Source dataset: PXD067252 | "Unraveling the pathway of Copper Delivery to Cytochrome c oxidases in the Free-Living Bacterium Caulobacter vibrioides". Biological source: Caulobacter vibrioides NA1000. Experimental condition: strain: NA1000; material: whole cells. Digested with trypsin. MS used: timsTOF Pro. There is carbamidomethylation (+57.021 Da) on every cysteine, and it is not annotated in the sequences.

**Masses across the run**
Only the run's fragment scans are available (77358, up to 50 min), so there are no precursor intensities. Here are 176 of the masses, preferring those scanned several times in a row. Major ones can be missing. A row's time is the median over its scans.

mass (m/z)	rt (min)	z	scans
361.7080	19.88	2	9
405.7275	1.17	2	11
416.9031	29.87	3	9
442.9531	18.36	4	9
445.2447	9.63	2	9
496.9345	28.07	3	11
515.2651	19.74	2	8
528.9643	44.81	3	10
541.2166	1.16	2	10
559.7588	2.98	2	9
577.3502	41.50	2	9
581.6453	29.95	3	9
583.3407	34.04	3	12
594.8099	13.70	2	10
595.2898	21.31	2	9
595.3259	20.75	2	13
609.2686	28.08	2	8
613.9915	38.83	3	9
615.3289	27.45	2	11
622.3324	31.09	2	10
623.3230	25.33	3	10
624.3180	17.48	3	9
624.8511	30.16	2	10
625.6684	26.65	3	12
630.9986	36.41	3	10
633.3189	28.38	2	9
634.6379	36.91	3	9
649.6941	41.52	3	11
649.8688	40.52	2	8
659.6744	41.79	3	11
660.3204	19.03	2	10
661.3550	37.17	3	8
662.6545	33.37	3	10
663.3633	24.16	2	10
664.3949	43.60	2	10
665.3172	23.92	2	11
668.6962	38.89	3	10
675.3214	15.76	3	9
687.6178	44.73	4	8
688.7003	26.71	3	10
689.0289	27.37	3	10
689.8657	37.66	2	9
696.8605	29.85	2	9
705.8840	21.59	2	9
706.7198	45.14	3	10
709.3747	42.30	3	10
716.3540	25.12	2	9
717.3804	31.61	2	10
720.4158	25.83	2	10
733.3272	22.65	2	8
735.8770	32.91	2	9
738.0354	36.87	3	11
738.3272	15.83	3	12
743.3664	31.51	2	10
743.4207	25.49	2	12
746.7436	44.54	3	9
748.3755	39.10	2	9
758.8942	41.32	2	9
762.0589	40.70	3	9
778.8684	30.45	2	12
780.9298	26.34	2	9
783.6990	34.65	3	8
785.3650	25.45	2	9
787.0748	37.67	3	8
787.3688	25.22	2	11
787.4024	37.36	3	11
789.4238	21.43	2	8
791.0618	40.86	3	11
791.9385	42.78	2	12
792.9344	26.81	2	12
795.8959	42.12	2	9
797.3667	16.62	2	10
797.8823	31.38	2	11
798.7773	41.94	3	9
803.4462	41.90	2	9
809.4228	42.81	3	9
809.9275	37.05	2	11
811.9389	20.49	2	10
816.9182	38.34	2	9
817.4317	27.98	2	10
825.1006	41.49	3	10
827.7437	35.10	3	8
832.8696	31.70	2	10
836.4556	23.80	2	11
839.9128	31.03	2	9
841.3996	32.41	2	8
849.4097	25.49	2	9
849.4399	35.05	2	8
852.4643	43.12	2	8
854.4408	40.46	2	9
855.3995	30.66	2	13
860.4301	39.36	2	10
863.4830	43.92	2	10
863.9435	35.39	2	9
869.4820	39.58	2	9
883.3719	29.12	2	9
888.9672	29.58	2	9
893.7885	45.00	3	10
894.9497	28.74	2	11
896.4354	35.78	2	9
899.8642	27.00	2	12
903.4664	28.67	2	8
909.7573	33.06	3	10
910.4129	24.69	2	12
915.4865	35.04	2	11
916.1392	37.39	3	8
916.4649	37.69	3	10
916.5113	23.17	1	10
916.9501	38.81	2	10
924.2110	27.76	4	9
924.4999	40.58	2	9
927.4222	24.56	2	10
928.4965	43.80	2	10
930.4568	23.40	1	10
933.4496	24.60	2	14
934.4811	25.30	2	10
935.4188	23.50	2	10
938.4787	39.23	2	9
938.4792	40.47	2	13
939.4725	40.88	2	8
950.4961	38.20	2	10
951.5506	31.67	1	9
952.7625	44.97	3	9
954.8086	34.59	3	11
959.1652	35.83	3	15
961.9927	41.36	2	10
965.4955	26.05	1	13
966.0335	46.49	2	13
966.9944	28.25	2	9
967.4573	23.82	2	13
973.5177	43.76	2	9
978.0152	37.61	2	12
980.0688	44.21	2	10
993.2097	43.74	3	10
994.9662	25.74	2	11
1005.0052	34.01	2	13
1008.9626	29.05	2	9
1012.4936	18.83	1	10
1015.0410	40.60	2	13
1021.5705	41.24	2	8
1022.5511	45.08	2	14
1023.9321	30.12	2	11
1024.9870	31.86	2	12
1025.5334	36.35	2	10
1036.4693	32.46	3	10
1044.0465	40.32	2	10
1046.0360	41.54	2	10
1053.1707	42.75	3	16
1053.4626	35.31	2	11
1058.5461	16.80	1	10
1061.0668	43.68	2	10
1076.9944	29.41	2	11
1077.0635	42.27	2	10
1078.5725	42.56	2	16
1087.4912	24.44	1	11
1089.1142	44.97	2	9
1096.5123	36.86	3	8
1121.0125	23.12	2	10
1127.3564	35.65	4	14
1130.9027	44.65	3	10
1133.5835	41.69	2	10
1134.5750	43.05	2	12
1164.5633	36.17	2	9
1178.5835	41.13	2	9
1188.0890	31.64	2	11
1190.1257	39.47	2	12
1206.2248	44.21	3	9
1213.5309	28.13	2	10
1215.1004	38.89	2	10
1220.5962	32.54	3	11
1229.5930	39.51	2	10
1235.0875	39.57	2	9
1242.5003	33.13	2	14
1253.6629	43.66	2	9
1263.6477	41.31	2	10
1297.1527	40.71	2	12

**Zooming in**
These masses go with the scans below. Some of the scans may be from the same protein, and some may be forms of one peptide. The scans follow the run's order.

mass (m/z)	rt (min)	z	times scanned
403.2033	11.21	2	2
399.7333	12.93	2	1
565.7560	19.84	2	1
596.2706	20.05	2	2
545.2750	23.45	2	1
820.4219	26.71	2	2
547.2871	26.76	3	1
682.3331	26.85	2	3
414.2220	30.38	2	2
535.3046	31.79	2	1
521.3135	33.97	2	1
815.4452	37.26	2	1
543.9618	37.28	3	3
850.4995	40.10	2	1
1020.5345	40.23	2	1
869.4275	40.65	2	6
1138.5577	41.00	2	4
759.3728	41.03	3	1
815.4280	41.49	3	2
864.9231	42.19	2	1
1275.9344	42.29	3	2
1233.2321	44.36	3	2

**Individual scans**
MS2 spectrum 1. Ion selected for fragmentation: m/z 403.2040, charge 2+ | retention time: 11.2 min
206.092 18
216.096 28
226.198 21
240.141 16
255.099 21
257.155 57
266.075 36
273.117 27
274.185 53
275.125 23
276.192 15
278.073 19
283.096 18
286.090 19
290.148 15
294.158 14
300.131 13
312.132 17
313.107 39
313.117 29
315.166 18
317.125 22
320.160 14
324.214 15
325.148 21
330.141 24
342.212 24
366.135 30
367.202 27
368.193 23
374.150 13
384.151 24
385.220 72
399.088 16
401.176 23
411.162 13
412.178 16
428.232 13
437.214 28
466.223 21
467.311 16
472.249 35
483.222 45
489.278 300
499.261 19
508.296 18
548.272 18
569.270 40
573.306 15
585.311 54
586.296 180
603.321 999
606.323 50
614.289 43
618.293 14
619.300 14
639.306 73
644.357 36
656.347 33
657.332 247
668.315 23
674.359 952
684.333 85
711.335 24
Annotated peaks:
m/z 274.185: y_2+ +VR
m/z 489.278: y_4+ +SQ
m/z 603.321: y_5+ +N
m/z 674.359: y_6+ +A
m/z 317.125: b_3+ +MAN
m/z 385.220: y_3-NH3+
m/z 472.249: y_4-NH3+
m/z 585.311: y_5-H2O+
m/z 586.296: y_5-NH3+
m/z 656.347: y_6-H2O+
m/z 657.332: y_6-NH3+
m/z 216.096: internal SQ
m/z 273.117: internal ANS
m/z 312.132: internal NSQ-H2O
m/z 315.166: internal SQV
m/z 330.141: internal NSQ
m/z 401.176: internal ANSQ
Peptide call: MANSQVR, secure

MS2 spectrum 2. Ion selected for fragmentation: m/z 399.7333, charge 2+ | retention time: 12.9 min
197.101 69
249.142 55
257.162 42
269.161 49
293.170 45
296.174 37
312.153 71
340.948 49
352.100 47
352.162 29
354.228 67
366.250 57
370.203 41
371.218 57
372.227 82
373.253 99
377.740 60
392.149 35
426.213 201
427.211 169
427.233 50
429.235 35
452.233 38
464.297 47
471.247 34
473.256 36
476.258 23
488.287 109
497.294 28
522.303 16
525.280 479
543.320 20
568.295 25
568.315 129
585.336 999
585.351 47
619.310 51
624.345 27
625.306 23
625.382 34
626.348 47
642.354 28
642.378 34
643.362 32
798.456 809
Annotated peaks:
m/z 373.253: y_3+ +VVR
m/z 488.287: y_4+ +D
m/z 585.336: y_5+ +P
m/z 293.170: y_5++
m/z 371.218: y_6++ +R
m/z 426.213: b_4+
m/z 525.280: b_5+ +V
m/z 624.345: b_6+ +V
m/z 257.162: y_2-NH3+
m/z 471.247: y_4-NH3+
m/z 568.315: y_5-NH3+
m/z 197.101: b_2-NH3+
m/z 798.456: precursor+
m/z 312.153: internal PDV
Peptide call: GRPDVVR, secure

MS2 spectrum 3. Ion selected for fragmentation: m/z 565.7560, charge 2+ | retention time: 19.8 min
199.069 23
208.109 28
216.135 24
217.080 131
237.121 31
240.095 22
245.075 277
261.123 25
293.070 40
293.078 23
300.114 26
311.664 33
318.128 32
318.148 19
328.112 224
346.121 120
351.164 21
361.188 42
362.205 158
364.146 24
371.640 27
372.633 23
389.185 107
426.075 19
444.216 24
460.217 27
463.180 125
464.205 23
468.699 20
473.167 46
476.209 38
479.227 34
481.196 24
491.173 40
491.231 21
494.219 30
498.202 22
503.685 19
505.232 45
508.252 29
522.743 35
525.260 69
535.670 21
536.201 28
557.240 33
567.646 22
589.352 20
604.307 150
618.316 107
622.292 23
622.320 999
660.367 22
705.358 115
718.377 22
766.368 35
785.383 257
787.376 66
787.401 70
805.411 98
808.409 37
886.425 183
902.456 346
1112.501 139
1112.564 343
Annotated peaks:
m/z 362.205: y_4+
m/z 525.260: y_5+ +Y
m/z 622.320: y_6+ +P
m/z 311.664: y_6++
m/z 785.383: y_7+ +Y
m/z 886.425: y_8+ +T
m/z 245.075: b_2+ +DE
m/z 346.121: b_3+ +T
m/z 216.135: y_2-H2O+
m/z 604.307: y_6-H2O+
m/z 328.112: b_3-H2O+
m/z 491.173: b_4-H2O+
m/z 217.080: a_2+
m/z 318.128: a_3+
m/z 557.240: precursor-NH3++
m/z 261.123: internal YP
m/z 476.209: internal PYGAS
Peptide call: DETYPYGASK, secure

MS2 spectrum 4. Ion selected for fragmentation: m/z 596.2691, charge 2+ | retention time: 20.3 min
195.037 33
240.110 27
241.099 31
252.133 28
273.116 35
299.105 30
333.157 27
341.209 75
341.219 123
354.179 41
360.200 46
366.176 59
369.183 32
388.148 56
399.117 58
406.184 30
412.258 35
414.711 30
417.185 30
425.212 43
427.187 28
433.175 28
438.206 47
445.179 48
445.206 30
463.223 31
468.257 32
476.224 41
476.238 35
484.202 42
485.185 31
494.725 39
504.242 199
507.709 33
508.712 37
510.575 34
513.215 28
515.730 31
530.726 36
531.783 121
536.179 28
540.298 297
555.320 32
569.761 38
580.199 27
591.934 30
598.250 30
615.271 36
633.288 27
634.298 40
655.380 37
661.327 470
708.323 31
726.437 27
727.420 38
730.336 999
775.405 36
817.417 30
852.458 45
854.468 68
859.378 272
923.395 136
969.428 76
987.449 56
Annotated peaks:
m/z 504.242: y_4+
m/z 633.288: y_5+ +E
m/z 730.336: y_6+ +P
m/z 859.378: y_7+ +E
m/z 987.449: y_8+ +Q
m/z 333.157: b_3+ +GFQ
m/z 615.271: y_5-H2O+
m/z 969.428: y_8-H2O+
m/z 445.179: b_4-NH3+
m/z 484.202: internal QEPE
Peptide call: GFQEPEAEER, secure
Another precursor seems to contribute: LPQQATAAAPPK, charge 2, m/z 596.84; its peaks: y_3+ 341.219, y_4+ 412.258, y_7+ 655.380, b_9+ 852.458

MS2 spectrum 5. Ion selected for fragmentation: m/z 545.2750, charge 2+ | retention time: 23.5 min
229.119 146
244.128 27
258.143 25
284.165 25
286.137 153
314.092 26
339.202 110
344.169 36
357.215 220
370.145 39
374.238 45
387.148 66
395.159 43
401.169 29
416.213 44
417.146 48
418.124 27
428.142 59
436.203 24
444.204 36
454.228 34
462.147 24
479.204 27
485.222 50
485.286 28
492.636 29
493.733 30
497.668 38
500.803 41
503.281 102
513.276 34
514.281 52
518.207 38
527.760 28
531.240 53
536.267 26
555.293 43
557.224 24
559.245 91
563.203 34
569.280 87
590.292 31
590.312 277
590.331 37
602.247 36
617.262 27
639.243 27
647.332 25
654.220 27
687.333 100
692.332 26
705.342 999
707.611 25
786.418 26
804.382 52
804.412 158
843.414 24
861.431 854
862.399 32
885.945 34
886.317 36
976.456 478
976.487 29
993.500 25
Annotated peaks:
m/z 374.238: y_4+
m/z 503.281: y_5+ +E
m/z 590.312: y_6+ +S
m/z 705.342: y_7+ +D
m/z 804.412: y_8+ +V
m/z 861.431: y_9+ +G
m/z 976.456: y_10+ +D
m/z 229.119: b_2+ +LD
m/z 286.137: b_3+ +G
m/z 357.215: y_4-NH3+
m/z 687.333: y_7-H2O+
m/z 344.169: y_7-H2O++
m/z 843.414: y_9-H2O+
m/z 258.143: a_3+
m/z 536.267: precursor-H2O++
m/z 387.148: internal DGVD
Peptide call: LDGVDSEGGLK, secure

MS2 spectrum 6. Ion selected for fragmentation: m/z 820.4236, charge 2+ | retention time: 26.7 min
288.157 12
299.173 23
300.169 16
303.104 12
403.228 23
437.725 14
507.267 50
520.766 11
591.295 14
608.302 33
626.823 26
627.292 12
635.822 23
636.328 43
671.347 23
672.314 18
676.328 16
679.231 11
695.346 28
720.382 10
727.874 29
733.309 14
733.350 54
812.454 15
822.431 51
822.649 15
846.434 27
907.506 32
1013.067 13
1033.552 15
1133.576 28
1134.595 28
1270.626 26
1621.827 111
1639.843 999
Annotated peaks:
m/z 403.228: y_3+ +VER
m/z 676.328: y_6+ +SAD
m/z 733.350: y_7+ +G
m/z 846.434: y_8+ +L
m/z 1133.576: y_11+ +TSV
m/z 1270.626: y_12+ +H
m/z 635.822: y_12++
m/z 671.347: y_13++ +A
m/z 727.874: y_14++ +L
m/z 299.173: b_3+ +GQL
m/z 507.267: b_5+ +AH
m/z 695.346: b_7+ +TS
m/z 907.506: b_9+ +VL
m/z 626.823: y_12-H2O++
m/z 591.295: b_6-NH3+
m/z 1033.552: b_11-H2O+
m/z 1639.843: precursor+
m/z 288.157: internal TSV
Peptide call: GQLAHTSVLGSADVER, secure

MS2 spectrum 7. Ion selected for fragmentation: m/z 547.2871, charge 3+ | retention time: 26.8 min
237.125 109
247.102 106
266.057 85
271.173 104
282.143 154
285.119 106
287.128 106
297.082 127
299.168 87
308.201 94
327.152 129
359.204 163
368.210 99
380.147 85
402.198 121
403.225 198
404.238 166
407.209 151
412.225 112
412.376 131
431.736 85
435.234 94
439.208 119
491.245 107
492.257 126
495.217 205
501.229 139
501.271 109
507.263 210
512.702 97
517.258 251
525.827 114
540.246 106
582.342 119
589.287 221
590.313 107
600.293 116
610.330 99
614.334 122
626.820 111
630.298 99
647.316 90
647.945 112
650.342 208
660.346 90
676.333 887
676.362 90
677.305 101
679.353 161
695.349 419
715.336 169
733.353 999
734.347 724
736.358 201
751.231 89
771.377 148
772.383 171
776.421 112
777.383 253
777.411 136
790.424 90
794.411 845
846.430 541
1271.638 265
Same neutral mass as scan 6, in a different charge state and at about the same time. Recurring here: scan 6's b_3+, b_5+, b_7+, y_3+, y_6+, y_7+ and y_8+.
Annotated peaks:
m/z 403.225: y_3+ +VER
m/z 589.287: y_5+ +AD
m/z 676.333: y_6+ +S
m/z 733.353: y_7+ +G
m/z 846.430: y_8+ +L
m/z 299.168: b_3+ +GQL
m/z 507.263: b_5+ +AH
m/z 695.349: b_7+ +TS
m/z 794.411: b_8+ +V
m/z 287.128: y_2-NH3+
m/z 501.229: y_4-NH3+
m/z 715.336: y_7-H2O+
m/z 626.820: y_12-H2O++
m/z 282.143: b_3-NH3+
m/z 590.313: b_6-H2O+
m/z 777.383: b_8-NH3+
m/z 271.173: a_3+
Peptide call: GQLAHTSVLGSADVER, secure

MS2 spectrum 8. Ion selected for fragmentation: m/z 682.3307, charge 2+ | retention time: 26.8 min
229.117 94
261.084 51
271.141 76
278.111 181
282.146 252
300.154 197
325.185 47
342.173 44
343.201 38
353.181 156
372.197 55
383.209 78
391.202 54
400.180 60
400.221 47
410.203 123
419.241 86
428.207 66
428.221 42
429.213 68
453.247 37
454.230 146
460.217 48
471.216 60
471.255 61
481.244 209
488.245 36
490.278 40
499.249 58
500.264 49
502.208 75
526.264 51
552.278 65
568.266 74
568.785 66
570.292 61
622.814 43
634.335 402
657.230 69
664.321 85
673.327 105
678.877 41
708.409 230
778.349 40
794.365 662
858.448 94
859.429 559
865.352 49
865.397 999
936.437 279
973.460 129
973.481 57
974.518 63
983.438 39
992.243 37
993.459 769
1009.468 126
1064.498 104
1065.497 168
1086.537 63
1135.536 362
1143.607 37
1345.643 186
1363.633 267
Annotated peaks:
m/z 419.241: y_3+ +LMR
m/z 490.278: y_4+ +A
m/z 634.335: y_6+ +GS
m/z 794.365: y_7+ +C
m/z 865.397: y_8+ +A
m/z 936.437: y_9+ +A
m/z 993.459: y_10+ +G
m/z 1064.498: y_11+ +A
m/z 1135.536: y_12+ +A
m/z 568.266: y_12++
m/z 229.117: b_2+ +EV
m/z 300.154: b_3+ +A
m/z 428.207: b_5+ +AG
m/z 499.249: b_6+ +A
m/z 570.292: b_7+ +A
m/z 282.146: b_3-H2O+
m/z 353.181: b_4-H2O+
m/z 410.203: b_5-H2O+
m/z 481.244: b_6-H2O+
m/z 552.278: b_7-H2O+
m/z 400.221: a_5+
m/z 471.255: a_6+
m/z 673.327: precursor-H2O++
m/z 1363.633: precursor+
m/z 271.141: internal AAGA
Peptide call: EVAAGAACGSALMR, secure

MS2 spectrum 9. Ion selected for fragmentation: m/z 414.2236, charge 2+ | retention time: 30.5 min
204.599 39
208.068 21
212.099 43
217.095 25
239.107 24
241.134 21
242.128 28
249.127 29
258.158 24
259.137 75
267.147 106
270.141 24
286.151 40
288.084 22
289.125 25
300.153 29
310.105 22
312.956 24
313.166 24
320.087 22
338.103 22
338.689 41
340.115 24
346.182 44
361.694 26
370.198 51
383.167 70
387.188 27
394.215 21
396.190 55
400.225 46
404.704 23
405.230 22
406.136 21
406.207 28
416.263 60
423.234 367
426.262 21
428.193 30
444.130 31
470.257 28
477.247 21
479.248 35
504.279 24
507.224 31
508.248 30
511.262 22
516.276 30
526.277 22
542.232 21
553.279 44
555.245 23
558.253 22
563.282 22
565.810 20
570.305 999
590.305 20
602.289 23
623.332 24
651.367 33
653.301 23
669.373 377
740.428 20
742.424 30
Annotated peaks:
m/z 423.234: y_3+ +FTR
m/z 570.305: y_4+ +F
m/z 669.373: y_5+ +V
m/z 258.158: y_2-H2O+
m/z 259.137: y_2-NH3+
m/z 405.230: y_3-H2O+
m/z 406.207: y_3-NH3+
m/z 553.279: y_4-NH3+
m/z 651.367: y_5-H2O+
m/z 394.215: internal VFF
m/z 396.190: internal FFT
Peptide call: SAVFFTR, probable

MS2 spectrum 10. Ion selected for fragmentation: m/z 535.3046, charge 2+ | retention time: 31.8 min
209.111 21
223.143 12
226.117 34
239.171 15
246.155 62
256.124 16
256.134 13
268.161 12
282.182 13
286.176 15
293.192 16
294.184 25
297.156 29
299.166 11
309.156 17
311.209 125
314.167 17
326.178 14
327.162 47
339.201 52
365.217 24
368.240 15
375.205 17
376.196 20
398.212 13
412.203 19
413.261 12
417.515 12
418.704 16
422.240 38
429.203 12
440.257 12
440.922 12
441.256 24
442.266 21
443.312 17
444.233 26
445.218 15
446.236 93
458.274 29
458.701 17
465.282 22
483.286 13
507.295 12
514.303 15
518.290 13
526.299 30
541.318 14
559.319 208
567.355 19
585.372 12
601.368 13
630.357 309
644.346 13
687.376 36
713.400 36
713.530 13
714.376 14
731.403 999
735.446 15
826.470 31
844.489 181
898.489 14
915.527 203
Annotated peaks:
m/z 246.155: y_2+ +AR
m/z 375.205: y_3+ +E
m/z 446.236: y_4+ +A
m/z 559.319: y_5+ +L
m/z 630.357: y_6+ +A
m/z 731.403: y_7+ +T
m/z 844.489: y_8+ +I
m/z 915.527: y_9+ +A
m/z 458.274: y_9++
m/z 226.117: b_3+ +GPA
m/z 339.201: b_4+ +I
m/z 440.257: b_5+ +T
m/z 429.203: y_4-NH3+
m/z 541.318: y_5-H2O+
m/z 713.400: y_7-H2O+
m/z 714.376: y_7-NH3+
m/z 826.470: y_8-H2O+
m/z 898.489: y_9-NH3+
m/z 422.240: b_5-H2O+
m/z 311.209: a_4+
m/z 526.299: precursor-H2O++
m/z 282.182: internal PAI
m/z 286.176: internal AIT
Peptide call: GPAITALAEAR, secure

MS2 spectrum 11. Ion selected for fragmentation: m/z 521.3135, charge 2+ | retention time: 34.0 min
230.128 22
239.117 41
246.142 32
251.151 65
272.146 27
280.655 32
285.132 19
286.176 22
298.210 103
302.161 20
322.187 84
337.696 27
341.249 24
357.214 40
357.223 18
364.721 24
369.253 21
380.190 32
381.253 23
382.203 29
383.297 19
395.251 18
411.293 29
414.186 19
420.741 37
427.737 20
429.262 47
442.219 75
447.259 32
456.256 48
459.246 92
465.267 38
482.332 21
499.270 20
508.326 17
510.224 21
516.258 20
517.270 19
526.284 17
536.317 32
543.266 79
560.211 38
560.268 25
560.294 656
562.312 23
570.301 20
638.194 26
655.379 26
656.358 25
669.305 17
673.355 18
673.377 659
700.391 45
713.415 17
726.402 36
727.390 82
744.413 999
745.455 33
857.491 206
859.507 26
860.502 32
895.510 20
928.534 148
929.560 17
Annotated peaks:
m/z 322.187: y_2+ +FR
m/z 459.246: y_3+ +H
m/z 560.294: y_4+ +T
m/z 673.377: y_5+ +I
m/z 744.413: y_6+ +A
m/z 857.491: y_7+ +I
m/z 928.534: y_8+ +A
m/z 298.210: b_3+ +LAI
m/z 369.253: b_4+ +A
m/z 482.332: b_5+ +I
m/z 442.219: y_3-NH3+
m/z 543.266: y_4-NH3+
m/z 726.402: y_6-H2O+
m/z 727.390: y_6-NH3+
m/z 420.741: y_7-NH3++
m/z 456.256: y_8-NH3++
m/z 285.132: internal HF
m/z 286.176: internal AIT
Peptide call: LAIAITHFR, secure

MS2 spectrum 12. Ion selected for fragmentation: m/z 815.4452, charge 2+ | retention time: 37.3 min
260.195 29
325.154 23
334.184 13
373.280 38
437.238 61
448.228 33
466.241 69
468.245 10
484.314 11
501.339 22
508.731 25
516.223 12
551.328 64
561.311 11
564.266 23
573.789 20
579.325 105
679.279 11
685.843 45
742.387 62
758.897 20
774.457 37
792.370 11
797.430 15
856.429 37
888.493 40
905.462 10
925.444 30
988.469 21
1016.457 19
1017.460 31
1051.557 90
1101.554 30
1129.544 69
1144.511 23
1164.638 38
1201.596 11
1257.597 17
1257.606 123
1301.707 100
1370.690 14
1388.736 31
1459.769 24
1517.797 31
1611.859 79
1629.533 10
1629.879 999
Annotated peaks:
m/z 260.195: y_2+ +LK
m/z 373.280: y_3+ +L
m/z 501.339: y_4+ +Q
m/z 774.457: y_6+ +CL
m/z 888.493: y_7+ +N
m/z 1051.557: y_8+ +Y
m/z 1164.638: y_9+ +L
m/z 1301.707: y_10+ +H
m/z 1388.736: y_11+ +S
m/z 1459.769: y_12+ +A
m/z 758.897: y_13++ +G
m/z 466.241: b_5+
m/z 579.325: b_6+ +L
m/z 742.387: b_7+ +Y
m/z 856.429: b_8+ +N
m/z 1016.457: b_9+ +C
m/z 508.731: b_9++
m/z 1129.544: b_10+ +L
m/z 1257.606: b_11+ +Q
m/z 1370.690: b_12+ +L
m/z 685.843: b_12++
m/z 484.314: y_4-NH3+
m/z 448.228: b_5-H2O+
m/z 561.311: b_6-H2O+
m/z 551.328: a_6+
m/z 988.469: a_9+
m/z 1101.554: a_10+
m/z 1629.879: precursor+
m/z 516.223: internal NCLQ
Peptide call: IGASHLYNCLQLLK, secure

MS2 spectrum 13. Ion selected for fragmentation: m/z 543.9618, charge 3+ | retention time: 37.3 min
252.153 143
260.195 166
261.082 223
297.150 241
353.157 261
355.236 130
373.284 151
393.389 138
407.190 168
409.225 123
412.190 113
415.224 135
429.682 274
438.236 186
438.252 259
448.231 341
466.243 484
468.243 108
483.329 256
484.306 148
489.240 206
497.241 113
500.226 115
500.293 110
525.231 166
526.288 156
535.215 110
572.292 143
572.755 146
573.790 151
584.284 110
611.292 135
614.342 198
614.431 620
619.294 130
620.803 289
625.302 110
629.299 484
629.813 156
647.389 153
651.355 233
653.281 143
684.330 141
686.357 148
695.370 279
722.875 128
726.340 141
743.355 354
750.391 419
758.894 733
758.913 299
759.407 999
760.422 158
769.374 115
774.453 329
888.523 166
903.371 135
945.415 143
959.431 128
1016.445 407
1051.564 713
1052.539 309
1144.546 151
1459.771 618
The same neutral mass as scan 12, in a different charge state and at about the same time. The peaks in common include scan 12's b_5+, b_9+, y_2+, y_3+, y_6+, y_8+, y_12+ and y_13++.
Annotated peaks:
m/z 260.195: y_2+ +LK
m/z 373.284: y_3+ +L
m/z 614.431: y_5+ +LQ
m/z 774.453: y_6+ +C
m/z 1051.564: y_8+ +YN
m/z 526.288: y_8++
m/z 651.355: y_10++ +HL
m/z 1459.771: y_12+ +AS
m/z 758.894: y_13++ +G
m/z 466.243: b_5+
m/z 1016.445: b_9+
m/z 629.299: b_11++ +LQ
m/z 483.329: y_4-H2O+
m/z 484.306: y_4-NH3+
m/z 686.357: y_11-NH3++
m/z 750.391: y_13-NH3++
m/z 448.231: b_5-H2O+
m/z 500.226: b_9-NH3++
m/z 620.803: b_11-NH3++
m/z 353.157: internal GASH
m/z 355.236: internal LQL
Peptide call: IGASHLYNCLQLLK, secure

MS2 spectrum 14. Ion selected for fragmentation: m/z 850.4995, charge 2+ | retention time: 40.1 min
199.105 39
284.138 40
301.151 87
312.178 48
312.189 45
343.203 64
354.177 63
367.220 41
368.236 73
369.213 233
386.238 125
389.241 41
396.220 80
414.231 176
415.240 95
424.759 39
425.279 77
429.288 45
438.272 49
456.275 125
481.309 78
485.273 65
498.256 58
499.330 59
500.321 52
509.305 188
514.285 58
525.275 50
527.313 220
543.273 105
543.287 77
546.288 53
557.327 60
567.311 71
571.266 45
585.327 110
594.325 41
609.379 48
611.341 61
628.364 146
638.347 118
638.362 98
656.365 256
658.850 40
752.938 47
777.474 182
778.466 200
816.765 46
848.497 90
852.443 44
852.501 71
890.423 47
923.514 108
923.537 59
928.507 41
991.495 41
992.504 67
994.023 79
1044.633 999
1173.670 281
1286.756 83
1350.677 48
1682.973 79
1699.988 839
Annotated peaks:
m/z 312.178: y_2+ +HR
m/z 609.379: y_5+ +LLA
m/z 777.474: y_7+ +PA
m/z 848.497: y_8+ +A
m/z 424.759: y_8++
m/z 1044.633: y_10+ +PV
m/z 1173.670: y_11+ +E
m/z 1286.756: y_12+ +L
m/z 301.151: b_4+
m/z 414.231: b_5+ +L
m/z 527.313: b_6+ +L
m/z 656.365: b_7+ +E
m/z 923.514: b_10+ +PVA
m/z 396.220: b_5-H2O+
m/z 509.305: b_6-H2O+
m/z 638.347: b_7-H2O+
m/z 386.238: a_5+
m/z 628.364: a_7+
m/z 1699.988: precursor+
Peptide call: AATGLLEPVAPALLAHR, secure

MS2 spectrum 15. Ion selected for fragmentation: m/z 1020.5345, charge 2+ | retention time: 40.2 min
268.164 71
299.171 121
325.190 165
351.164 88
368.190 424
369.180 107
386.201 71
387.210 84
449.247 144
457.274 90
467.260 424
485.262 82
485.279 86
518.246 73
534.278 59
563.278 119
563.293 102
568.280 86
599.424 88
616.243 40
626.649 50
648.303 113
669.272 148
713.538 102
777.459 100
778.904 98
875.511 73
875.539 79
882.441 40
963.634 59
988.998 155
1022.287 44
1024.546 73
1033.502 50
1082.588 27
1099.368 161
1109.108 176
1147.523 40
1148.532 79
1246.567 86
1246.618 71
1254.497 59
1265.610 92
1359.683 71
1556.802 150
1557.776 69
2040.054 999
Annotated peaks:
m/z 648.303: y_6+
m/z 1147.523: y_11+
m/z 1246.567: y_12+ +V
m/z 1359.683: y_13+ +L
m/z 299.171: b_3+ +QAV
m/z 386.201: b_4+ +S
m/z 485.279: b_5+ +V
m/z 368.190: b_4-H2O+
m/z 369.180: b_4-NH3+
m/z 467.260: b_5-H2O+
m/z 777.459: b_8-NH3+
m/z 875.539: b_9-H2O+
m/z 457.274: a_5+
m/z 2040.054: precursor+
Peptide call: QAVSVPVLVN[+0.9840]GDIVDGETAR, favoured

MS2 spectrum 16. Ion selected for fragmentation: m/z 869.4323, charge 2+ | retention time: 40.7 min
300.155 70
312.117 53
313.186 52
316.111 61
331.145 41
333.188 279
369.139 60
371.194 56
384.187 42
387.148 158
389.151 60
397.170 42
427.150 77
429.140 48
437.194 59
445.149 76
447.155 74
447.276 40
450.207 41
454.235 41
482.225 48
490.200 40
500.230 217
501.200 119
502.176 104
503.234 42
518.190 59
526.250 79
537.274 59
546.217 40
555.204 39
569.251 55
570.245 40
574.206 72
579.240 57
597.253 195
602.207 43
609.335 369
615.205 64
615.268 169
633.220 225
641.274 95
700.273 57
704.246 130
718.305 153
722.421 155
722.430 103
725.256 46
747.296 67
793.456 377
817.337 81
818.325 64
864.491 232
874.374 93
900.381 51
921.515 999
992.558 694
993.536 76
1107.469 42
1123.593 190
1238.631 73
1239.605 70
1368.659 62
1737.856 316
Annotated peaks:
m/z 333.188: y_3+ +ASR
m/z 609.335: y_5+ +YL
m/z 722.421: y_6+ +I
m/z 793.456: y_7+ +A
m/z 864.491: y_8+ +A
m/z 921.515: y_9+ +G
m/z 992.558: y_10+ +A
m/z 1123.593: y_11+ +M
m/z 1238.631: y_12+ +D
m/z 300.155: b_3+ +IGE
m/z 371.194: b_4+ +A
m/z 500.230: b_5+ +E
m/z 615.268: b_6+ +D
m/z 817.337: b_8+ +MA
m/z 874.374: b_9+ +G
m/z 482.225: b_5-H2O+
m/z 597.253: b_6-H2O+
m/z 1737.856: precursor+
m/z 313.186: internal GAAI
m/z 331.145: internal MAGA
m/z 387.148: internal GEAE
m/z 447.155: internal AEDM
Peptide call: IGEAEDMAGAAIYLASR, secure

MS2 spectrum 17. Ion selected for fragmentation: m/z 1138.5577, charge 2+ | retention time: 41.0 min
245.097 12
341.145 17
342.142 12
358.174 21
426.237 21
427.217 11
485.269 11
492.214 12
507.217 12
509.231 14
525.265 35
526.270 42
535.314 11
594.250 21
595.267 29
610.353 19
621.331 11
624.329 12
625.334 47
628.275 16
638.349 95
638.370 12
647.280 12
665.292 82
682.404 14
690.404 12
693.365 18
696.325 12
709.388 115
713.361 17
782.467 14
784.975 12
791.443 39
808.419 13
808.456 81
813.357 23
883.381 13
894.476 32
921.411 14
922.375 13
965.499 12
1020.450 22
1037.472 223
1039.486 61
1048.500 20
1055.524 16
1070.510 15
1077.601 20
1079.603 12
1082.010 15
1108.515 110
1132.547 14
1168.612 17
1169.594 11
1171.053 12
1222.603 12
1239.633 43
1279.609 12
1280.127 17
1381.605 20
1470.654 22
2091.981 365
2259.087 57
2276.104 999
Annotated peaks:
m/z 507.217: y_4+
m/z 594.250: y_5+ +S
m/z 665.292: y_6+ +A
m/z 883.381: y_8+ +AF
m/z 1037.472: y_10+ +PG
m/z 1108.515: y_11+ +A
m/z 1381.605: y_13+ +CI
m/z 2091.981: y_20+
m/z 1082.010: y_21++ +A
m/z 525.265: b_5+
m/z 638.349: b_6+ +I
m/z 709.388: b_7+ +A
m/z 808.456: b_8+ +V
m/z 1055.524: b_10+ +SC
m/z 1168.612: b_11+ +I
m/z 1239.633: b_12+ +A
m/z 647.280: y_6-H2O+
m/z 1020.450: y_10-NH3+
m/z 621.331: b_6-NH3+
m/z 791.443: b_8-NH3+
m/z 1222.603: b_12-NH3+
m/z 610.353: a_6+
m/z 2276.104: precursor+
m/z 341.145: internal PEN
m/z 624.329: internal PENIAV
Peptide call: LAPENIAVSCIAPGAFASDMNK, secure

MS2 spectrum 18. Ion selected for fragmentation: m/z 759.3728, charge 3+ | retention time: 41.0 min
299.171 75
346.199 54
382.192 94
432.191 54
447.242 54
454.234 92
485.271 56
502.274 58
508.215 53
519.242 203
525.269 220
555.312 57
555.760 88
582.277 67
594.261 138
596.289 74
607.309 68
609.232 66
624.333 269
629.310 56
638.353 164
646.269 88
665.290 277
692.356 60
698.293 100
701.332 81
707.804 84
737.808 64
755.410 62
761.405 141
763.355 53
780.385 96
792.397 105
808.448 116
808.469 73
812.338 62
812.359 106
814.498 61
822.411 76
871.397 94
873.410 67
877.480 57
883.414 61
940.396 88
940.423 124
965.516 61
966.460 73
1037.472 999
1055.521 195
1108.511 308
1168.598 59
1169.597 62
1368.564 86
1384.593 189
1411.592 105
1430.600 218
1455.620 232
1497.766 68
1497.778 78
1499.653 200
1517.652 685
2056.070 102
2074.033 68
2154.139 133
The same neutral mass as scan 17, in a different charge state and at about the same time. Recurring here: scan 17's b_6+, b_8+, b_10+, b_11+, y_5+, y_6+, y_10+ and y_11+.
Annotated peaks:
m/z 594.261: y_5+
m/z 665.290: y_6+ +A
m/z 812.359: y_7+ +F
m/z 883.414: y_8+ +A
m/z 940.423: y_9+ +G
m/z 1037.472: y_10+ +P
m/z 519.242: y_10++
m/z 1108.511: y_11+ +A
m/z 525.269: b_5+
m/z 638.353: b_6+ +I
m/z 808.448: b_8+ +AV
m/z 1055.521: b_10+ +SC
m/z 1168.598: b_11+ +I
m/z 692.356: b_7-NH3+
m/z 877.480: b_9-H2O+
m/z 299.171: internal NIA
m/z 432.191: internal SCIA
m/z 454.234: internal PENI
m/z 624.333: internal PENIAV
m/z 1169.597: b_11+ isotope
Peptide call: LAPENIAVSCIAPGAFASDMNK, secure

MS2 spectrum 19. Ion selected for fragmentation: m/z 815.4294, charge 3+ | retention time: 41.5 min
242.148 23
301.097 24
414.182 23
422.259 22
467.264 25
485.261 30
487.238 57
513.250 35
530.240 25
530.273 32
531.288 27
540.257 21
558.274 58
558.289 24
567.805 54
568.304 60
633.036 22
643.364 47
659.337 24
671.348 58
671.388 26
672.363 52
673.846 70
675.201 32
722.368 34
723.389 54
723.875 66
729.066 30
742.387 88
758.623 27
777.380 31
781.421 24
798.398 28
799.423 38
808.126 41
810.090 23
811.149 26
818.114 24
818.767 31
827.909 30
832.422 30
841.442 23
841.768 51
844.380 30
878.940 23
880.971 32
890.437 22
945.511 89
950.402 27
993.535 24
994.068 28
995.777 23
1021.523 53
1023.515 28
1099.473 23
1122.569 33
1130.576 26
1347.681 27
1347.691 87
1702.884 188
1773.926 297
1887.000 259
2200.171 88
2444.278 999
Annotated peaks:
m/z 1021.523: y_10+
m/z 567.805: y_11++ +I
m/z 673.846: y_13++ +PD
m/z 723.389: y_14++ +V
m/z 1702.884: y_17+ +GSL
m/z 1773.926: y_18+ +A
m/z 1887.000: y_19+ +I
m/z 993.535: y_20++ +V
m/z 1130.576: y_23++ +GGC
m/z 242.148: b_3+ +LAG
m/z 558.274: b_6+ +GCV
m/z 671.348: b_7+ +I
m/z 742.387: b_8+ +A
m/z 799.423: b_9+ +G
m/z 890.437: y_8-NH3+
m/z 878.940: y_18-NH3++
m/z 540.257: b_6-H2O+
m/z 530.273: a_6+
m/z 2444.278: precursor+
m/z 568.304: y_11++ isotope
Peptide call: LAGGCVIAGSLVPDIGGHNPLEAAR, probable

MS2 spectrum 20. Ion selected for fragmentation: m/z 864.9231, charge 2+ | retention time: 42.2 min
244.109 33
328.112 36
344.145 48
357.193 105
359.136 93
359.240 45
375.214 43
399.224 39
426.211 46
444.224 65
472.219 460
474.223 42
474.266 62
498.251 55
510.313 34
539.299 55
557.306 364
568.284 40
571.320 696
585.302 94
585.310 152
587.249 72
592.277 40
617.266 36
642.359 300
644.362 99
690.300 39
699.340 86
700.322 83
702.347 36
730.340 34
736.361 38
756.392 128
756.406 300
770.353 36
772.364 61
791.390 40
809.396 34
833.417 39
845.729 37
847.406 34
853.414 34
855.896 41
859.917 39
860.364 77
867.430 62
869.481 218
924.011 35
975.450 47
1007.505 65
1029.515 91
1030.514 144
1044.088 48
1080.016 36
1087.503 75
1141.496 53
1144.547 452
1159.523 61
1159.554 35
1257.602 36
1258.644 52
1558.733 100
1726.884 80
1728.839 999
Annotated peaks:
m/z 359.240: y_3+ +IAR
m/z 474.266: y_4+ +D
m/z 571.320: y_5+ +P
m/z 642.359: y_6+ +A
m/z 756.406: y_7+ +N
m/z 869.481: y_8+ +L
m/z 1029.515: y_9+ +C
m/z 1144.547: y_10+ +D
m/z 1558.733: y_13+ +WDI
m/z 357.193: b_3+ +LGW
m/z 472.219: b_4+ +D
m/z 585.302: b_5+ +I
m/z 700.322: b_6+ +D
m/z 860.364: b_7+ +C
m/z 1087.503: b_9+ +LN
m/z 1141.496: b_10-NH3+
m/z 444.224: a_4+
m/z 557.306: a_5+
m/z 1728.839: precursor+
m/z 244.109: internal GW
m/z 344.145: internal DID
m/z 359.136: internal GWD
Peptide call: LGWDIDCLNAPDIAR, secure

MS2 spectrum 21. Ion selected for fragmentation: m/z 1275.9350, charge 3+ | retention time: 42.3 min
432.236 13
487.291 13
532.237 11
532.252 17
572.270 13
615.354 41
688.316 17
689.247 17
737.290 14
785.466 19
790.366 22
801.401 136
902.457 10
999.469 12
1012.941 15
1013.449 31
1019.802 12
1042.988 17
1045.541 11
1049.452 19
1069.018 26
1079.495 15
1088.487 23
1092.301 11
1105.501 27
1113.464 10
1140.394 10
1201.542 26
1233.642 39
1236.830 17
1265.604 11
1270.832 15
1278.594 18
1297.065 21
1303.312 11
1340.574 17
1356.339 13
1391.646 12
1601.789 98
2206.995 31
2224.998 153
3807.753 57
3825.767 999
Annotated peaks:
m/z 487.291: y_5+
m/z 615.354: y_6+ +Q
m/z 785.466: y_8+ +GI
m/z 1045.541: y_10+ +ME
m/z 1233.642: y_12+ +ST
m/z 1601.789: y_16+
m/z 801.401: y_16++
m/z 688.316: b_7+
m/z 1088.487: b_11+
m/z 1201.542: b_12+ +L
m/z 790.366: b_15++ +SQY
m/z 1012.941: b_19++
m/z 2224.998: b_21+ +SL
m/z 1297.065: b_25++
m/z 1340.574: b_26++ +S
m/z 2206.995: b_21-H2O+
m/z 3825.767: precursor+
m/z 1013.449: b_19++ isotope
Peptide call: KAAACDAAAEELSQYGECVSLPGDVSTMEGIQGLAAR, probable

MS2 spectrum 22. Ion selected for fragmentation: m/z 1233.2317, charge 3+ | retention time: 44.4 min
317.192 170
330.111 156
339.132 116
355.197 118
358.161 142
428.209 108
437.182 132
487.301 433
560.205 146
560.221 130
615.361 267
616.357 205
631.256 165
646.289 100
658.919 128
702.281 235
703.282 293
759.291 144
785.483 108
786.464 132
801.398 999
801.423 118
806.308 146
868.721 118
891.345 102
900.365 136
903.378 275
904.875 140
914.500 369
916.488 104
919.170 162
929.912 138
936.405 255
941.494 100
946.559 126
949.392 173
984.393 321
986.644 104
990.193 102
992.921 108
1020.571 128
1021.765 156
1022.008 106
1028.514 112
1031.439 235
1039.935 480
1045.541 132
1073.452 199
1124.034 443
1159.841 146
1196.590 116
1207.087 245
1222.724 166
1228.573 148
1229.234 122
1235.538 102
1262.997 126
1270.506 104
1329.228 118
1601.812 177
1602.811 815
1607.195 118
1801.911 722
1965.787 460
Relative to scan 21, the neutral mass is about 128.11 Da lighter. Shared peaks include that scan's y_5+, y_6+, y_10+, y_16+ and y_16++. Moved by the same mass: scan 21's b_7+ to 560.221 (b_6+ here), b_12+ to 1073.452 (b_11+ here).
Annotated peaks:
m/z 317.192: y_3+ +AAR
m/z 487.301: y_5+ +GL
m/z 615.361: y_6+ +Q
m/z 914.500: y_9+ +EGI
m/z 1045.541: y_10+ +M
m/z 1601.812: y_16+
m/z 801.398: y_16++
m/z 1801.911: y_18+ +SL
m/z 1124.034: y_22++
m/z 560.221: b_6+
m/z 631.256: b_7+ +A
m/z 702.281: b_8+ +A
m/z 1073.452: b_11+ +EEL
m/z 1028.514: y_10-NH3+
m/z 1022.008: y_20-H2O++
m/z 1965.787: b_19-H2O+
m/z 355.197: internal SLPG
m/z 428.209: internal EGIQ
Peptide call: AAACDAAAEELSQYGECVSLPGDVSTMEGIQGLAAR, probable

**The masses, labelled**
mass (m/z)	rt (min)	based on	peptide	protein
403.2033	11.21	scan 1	MANSQVR	Glycosyltransferase (A0A0H3C5G9)
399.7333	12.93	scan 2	GRPDVVR	tRNA-dihydrouridine synthase (A0A0H3CAD3)
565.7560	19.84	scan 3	DETYPYGASK	D-xylose 1-dehydrogenase (A0A0H3C8G0)
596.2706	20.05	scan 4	GFQEPEAEER	tRNA-dihydrouridine synthase (A0A0H3CAD3)
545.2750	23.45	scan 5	LDGVDSEGGLK	Beta-lactamase family protein (A0A0H3CB89)
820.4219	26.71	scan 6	GQLAHTSVLGSADVER	Beta-lactamase family protein (A0A0H3CB89)
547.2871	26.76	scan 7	GQLAHTSVLGSADVER	Beta-lactamase family protein (A0A0H3CB89)
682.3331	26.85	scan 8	EVAAGAACGSALMR	tRNA-dihydrouridine synthase (A0A0H3CAD3)
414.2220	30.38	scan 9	SAVFFTR	Glycosyltransferase (A0A0H3C5G9)
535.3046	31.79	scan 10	GPAITALAEAR	3-deoxy-D-manno-octulosonic acid transferase (Q9ABC8)
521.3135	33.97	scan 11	LAIAITHFR	tRNA-dihydrouridine synthase (A0A0H3CAD3)
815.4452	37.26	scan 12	IGASHLYNCLQLLK	Glycosyltransferase (A0A0H3C5G9)
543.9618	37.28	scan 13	IGASHLYNCLQLLK	Glycosyltransferase (A0A0H3C5G9)
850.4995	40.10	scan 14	AATGLLEPVAPALLAHR	3-deoxy-D-manno-octulosonic acid transferase (Q9ABC8)
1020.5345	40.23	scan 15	QAVSVPVLVN[+0.9840]GDIVDGETAR (uncertain)	tRNA-dihydrouridine synthase (A0A0H3CAD3), if the peptide is right
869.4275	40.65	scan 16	IGEAEDMAGAAIYLASR	D-xylose 1-dehydrogenase (A0A0H3C8G0)
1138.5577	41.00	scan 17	LAPENIAVSCIAPGAFASDMNK	D-xylose 1-dehydrogenase (A0A0H3C8G0)
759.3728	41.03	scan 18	LAPENIAVSCIAPGAFASDMNK	D-xylose 1-dehydrogenase (A0A0H3C8G0)
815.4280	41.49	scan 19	LAGGCVIAGSLVPDIGGHNPLEAAR	3-deoxy-D-manno-octulosonic acid transferase (Q9ABC8)
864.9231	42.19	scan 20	LGWDIDCLNAPDIAR	tRNA-dihydrouridine synthase (A0A0H3CAD3)
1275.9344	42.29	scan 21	KAAACDAAAEELSQYGECVSLPGDVSTMEGIQGLAAR	D-xylose 1-dehydrogenase (A0A0H3C8G0)
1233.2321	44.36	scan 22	AAACDAAAEELSQYGECVSLPGDVSTMEGIQGLAAR	D-xylose 1-dehydrogenase (A0A0H3C8G0)

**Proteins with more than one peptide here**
- Scans 1, 9, 12 and 13: 3 peptides of Glycosyltransferase (CCNA_00466, A0A0H3C5G9). These scans cover residues 296-302, 332-338 and 399-412 of its 414 residues.
- Scans 2, 4, 8, 11 and 20: 5 peptides of tRNA-dihydrouridine synthase (CCNA_01813, A0A0H3CAD3). These scans cover residues 54-60, 108-121, 147-161 and 250-268 of its 335 residues. Scan 15 may belong here too.
- Scans 3, 16, 17, 18, 21 and 22: 5 peptides of D-xylose 1-dehydrogenase (CCNA_01642, A0A0H3C8G0). These scans cover residues 43-79, 157-166, 180-201 and 219-235 of its 255 residues.
- Scans 5, 6 and 7: 2 peptides of Beta-lactamase family protein (CCNA_03294, A0A0H3CB89). These scans cover residues 42-57 and 157-167 of its 408 residues.
- Scans 10, 14 and 19: 3 peptides of 3-deoxy-D-manno-octulosonic acid transferase (CC_0302, Q9ABC8). These scans cover residues 12-28, 271-281 and 313-337 of its 416 residues.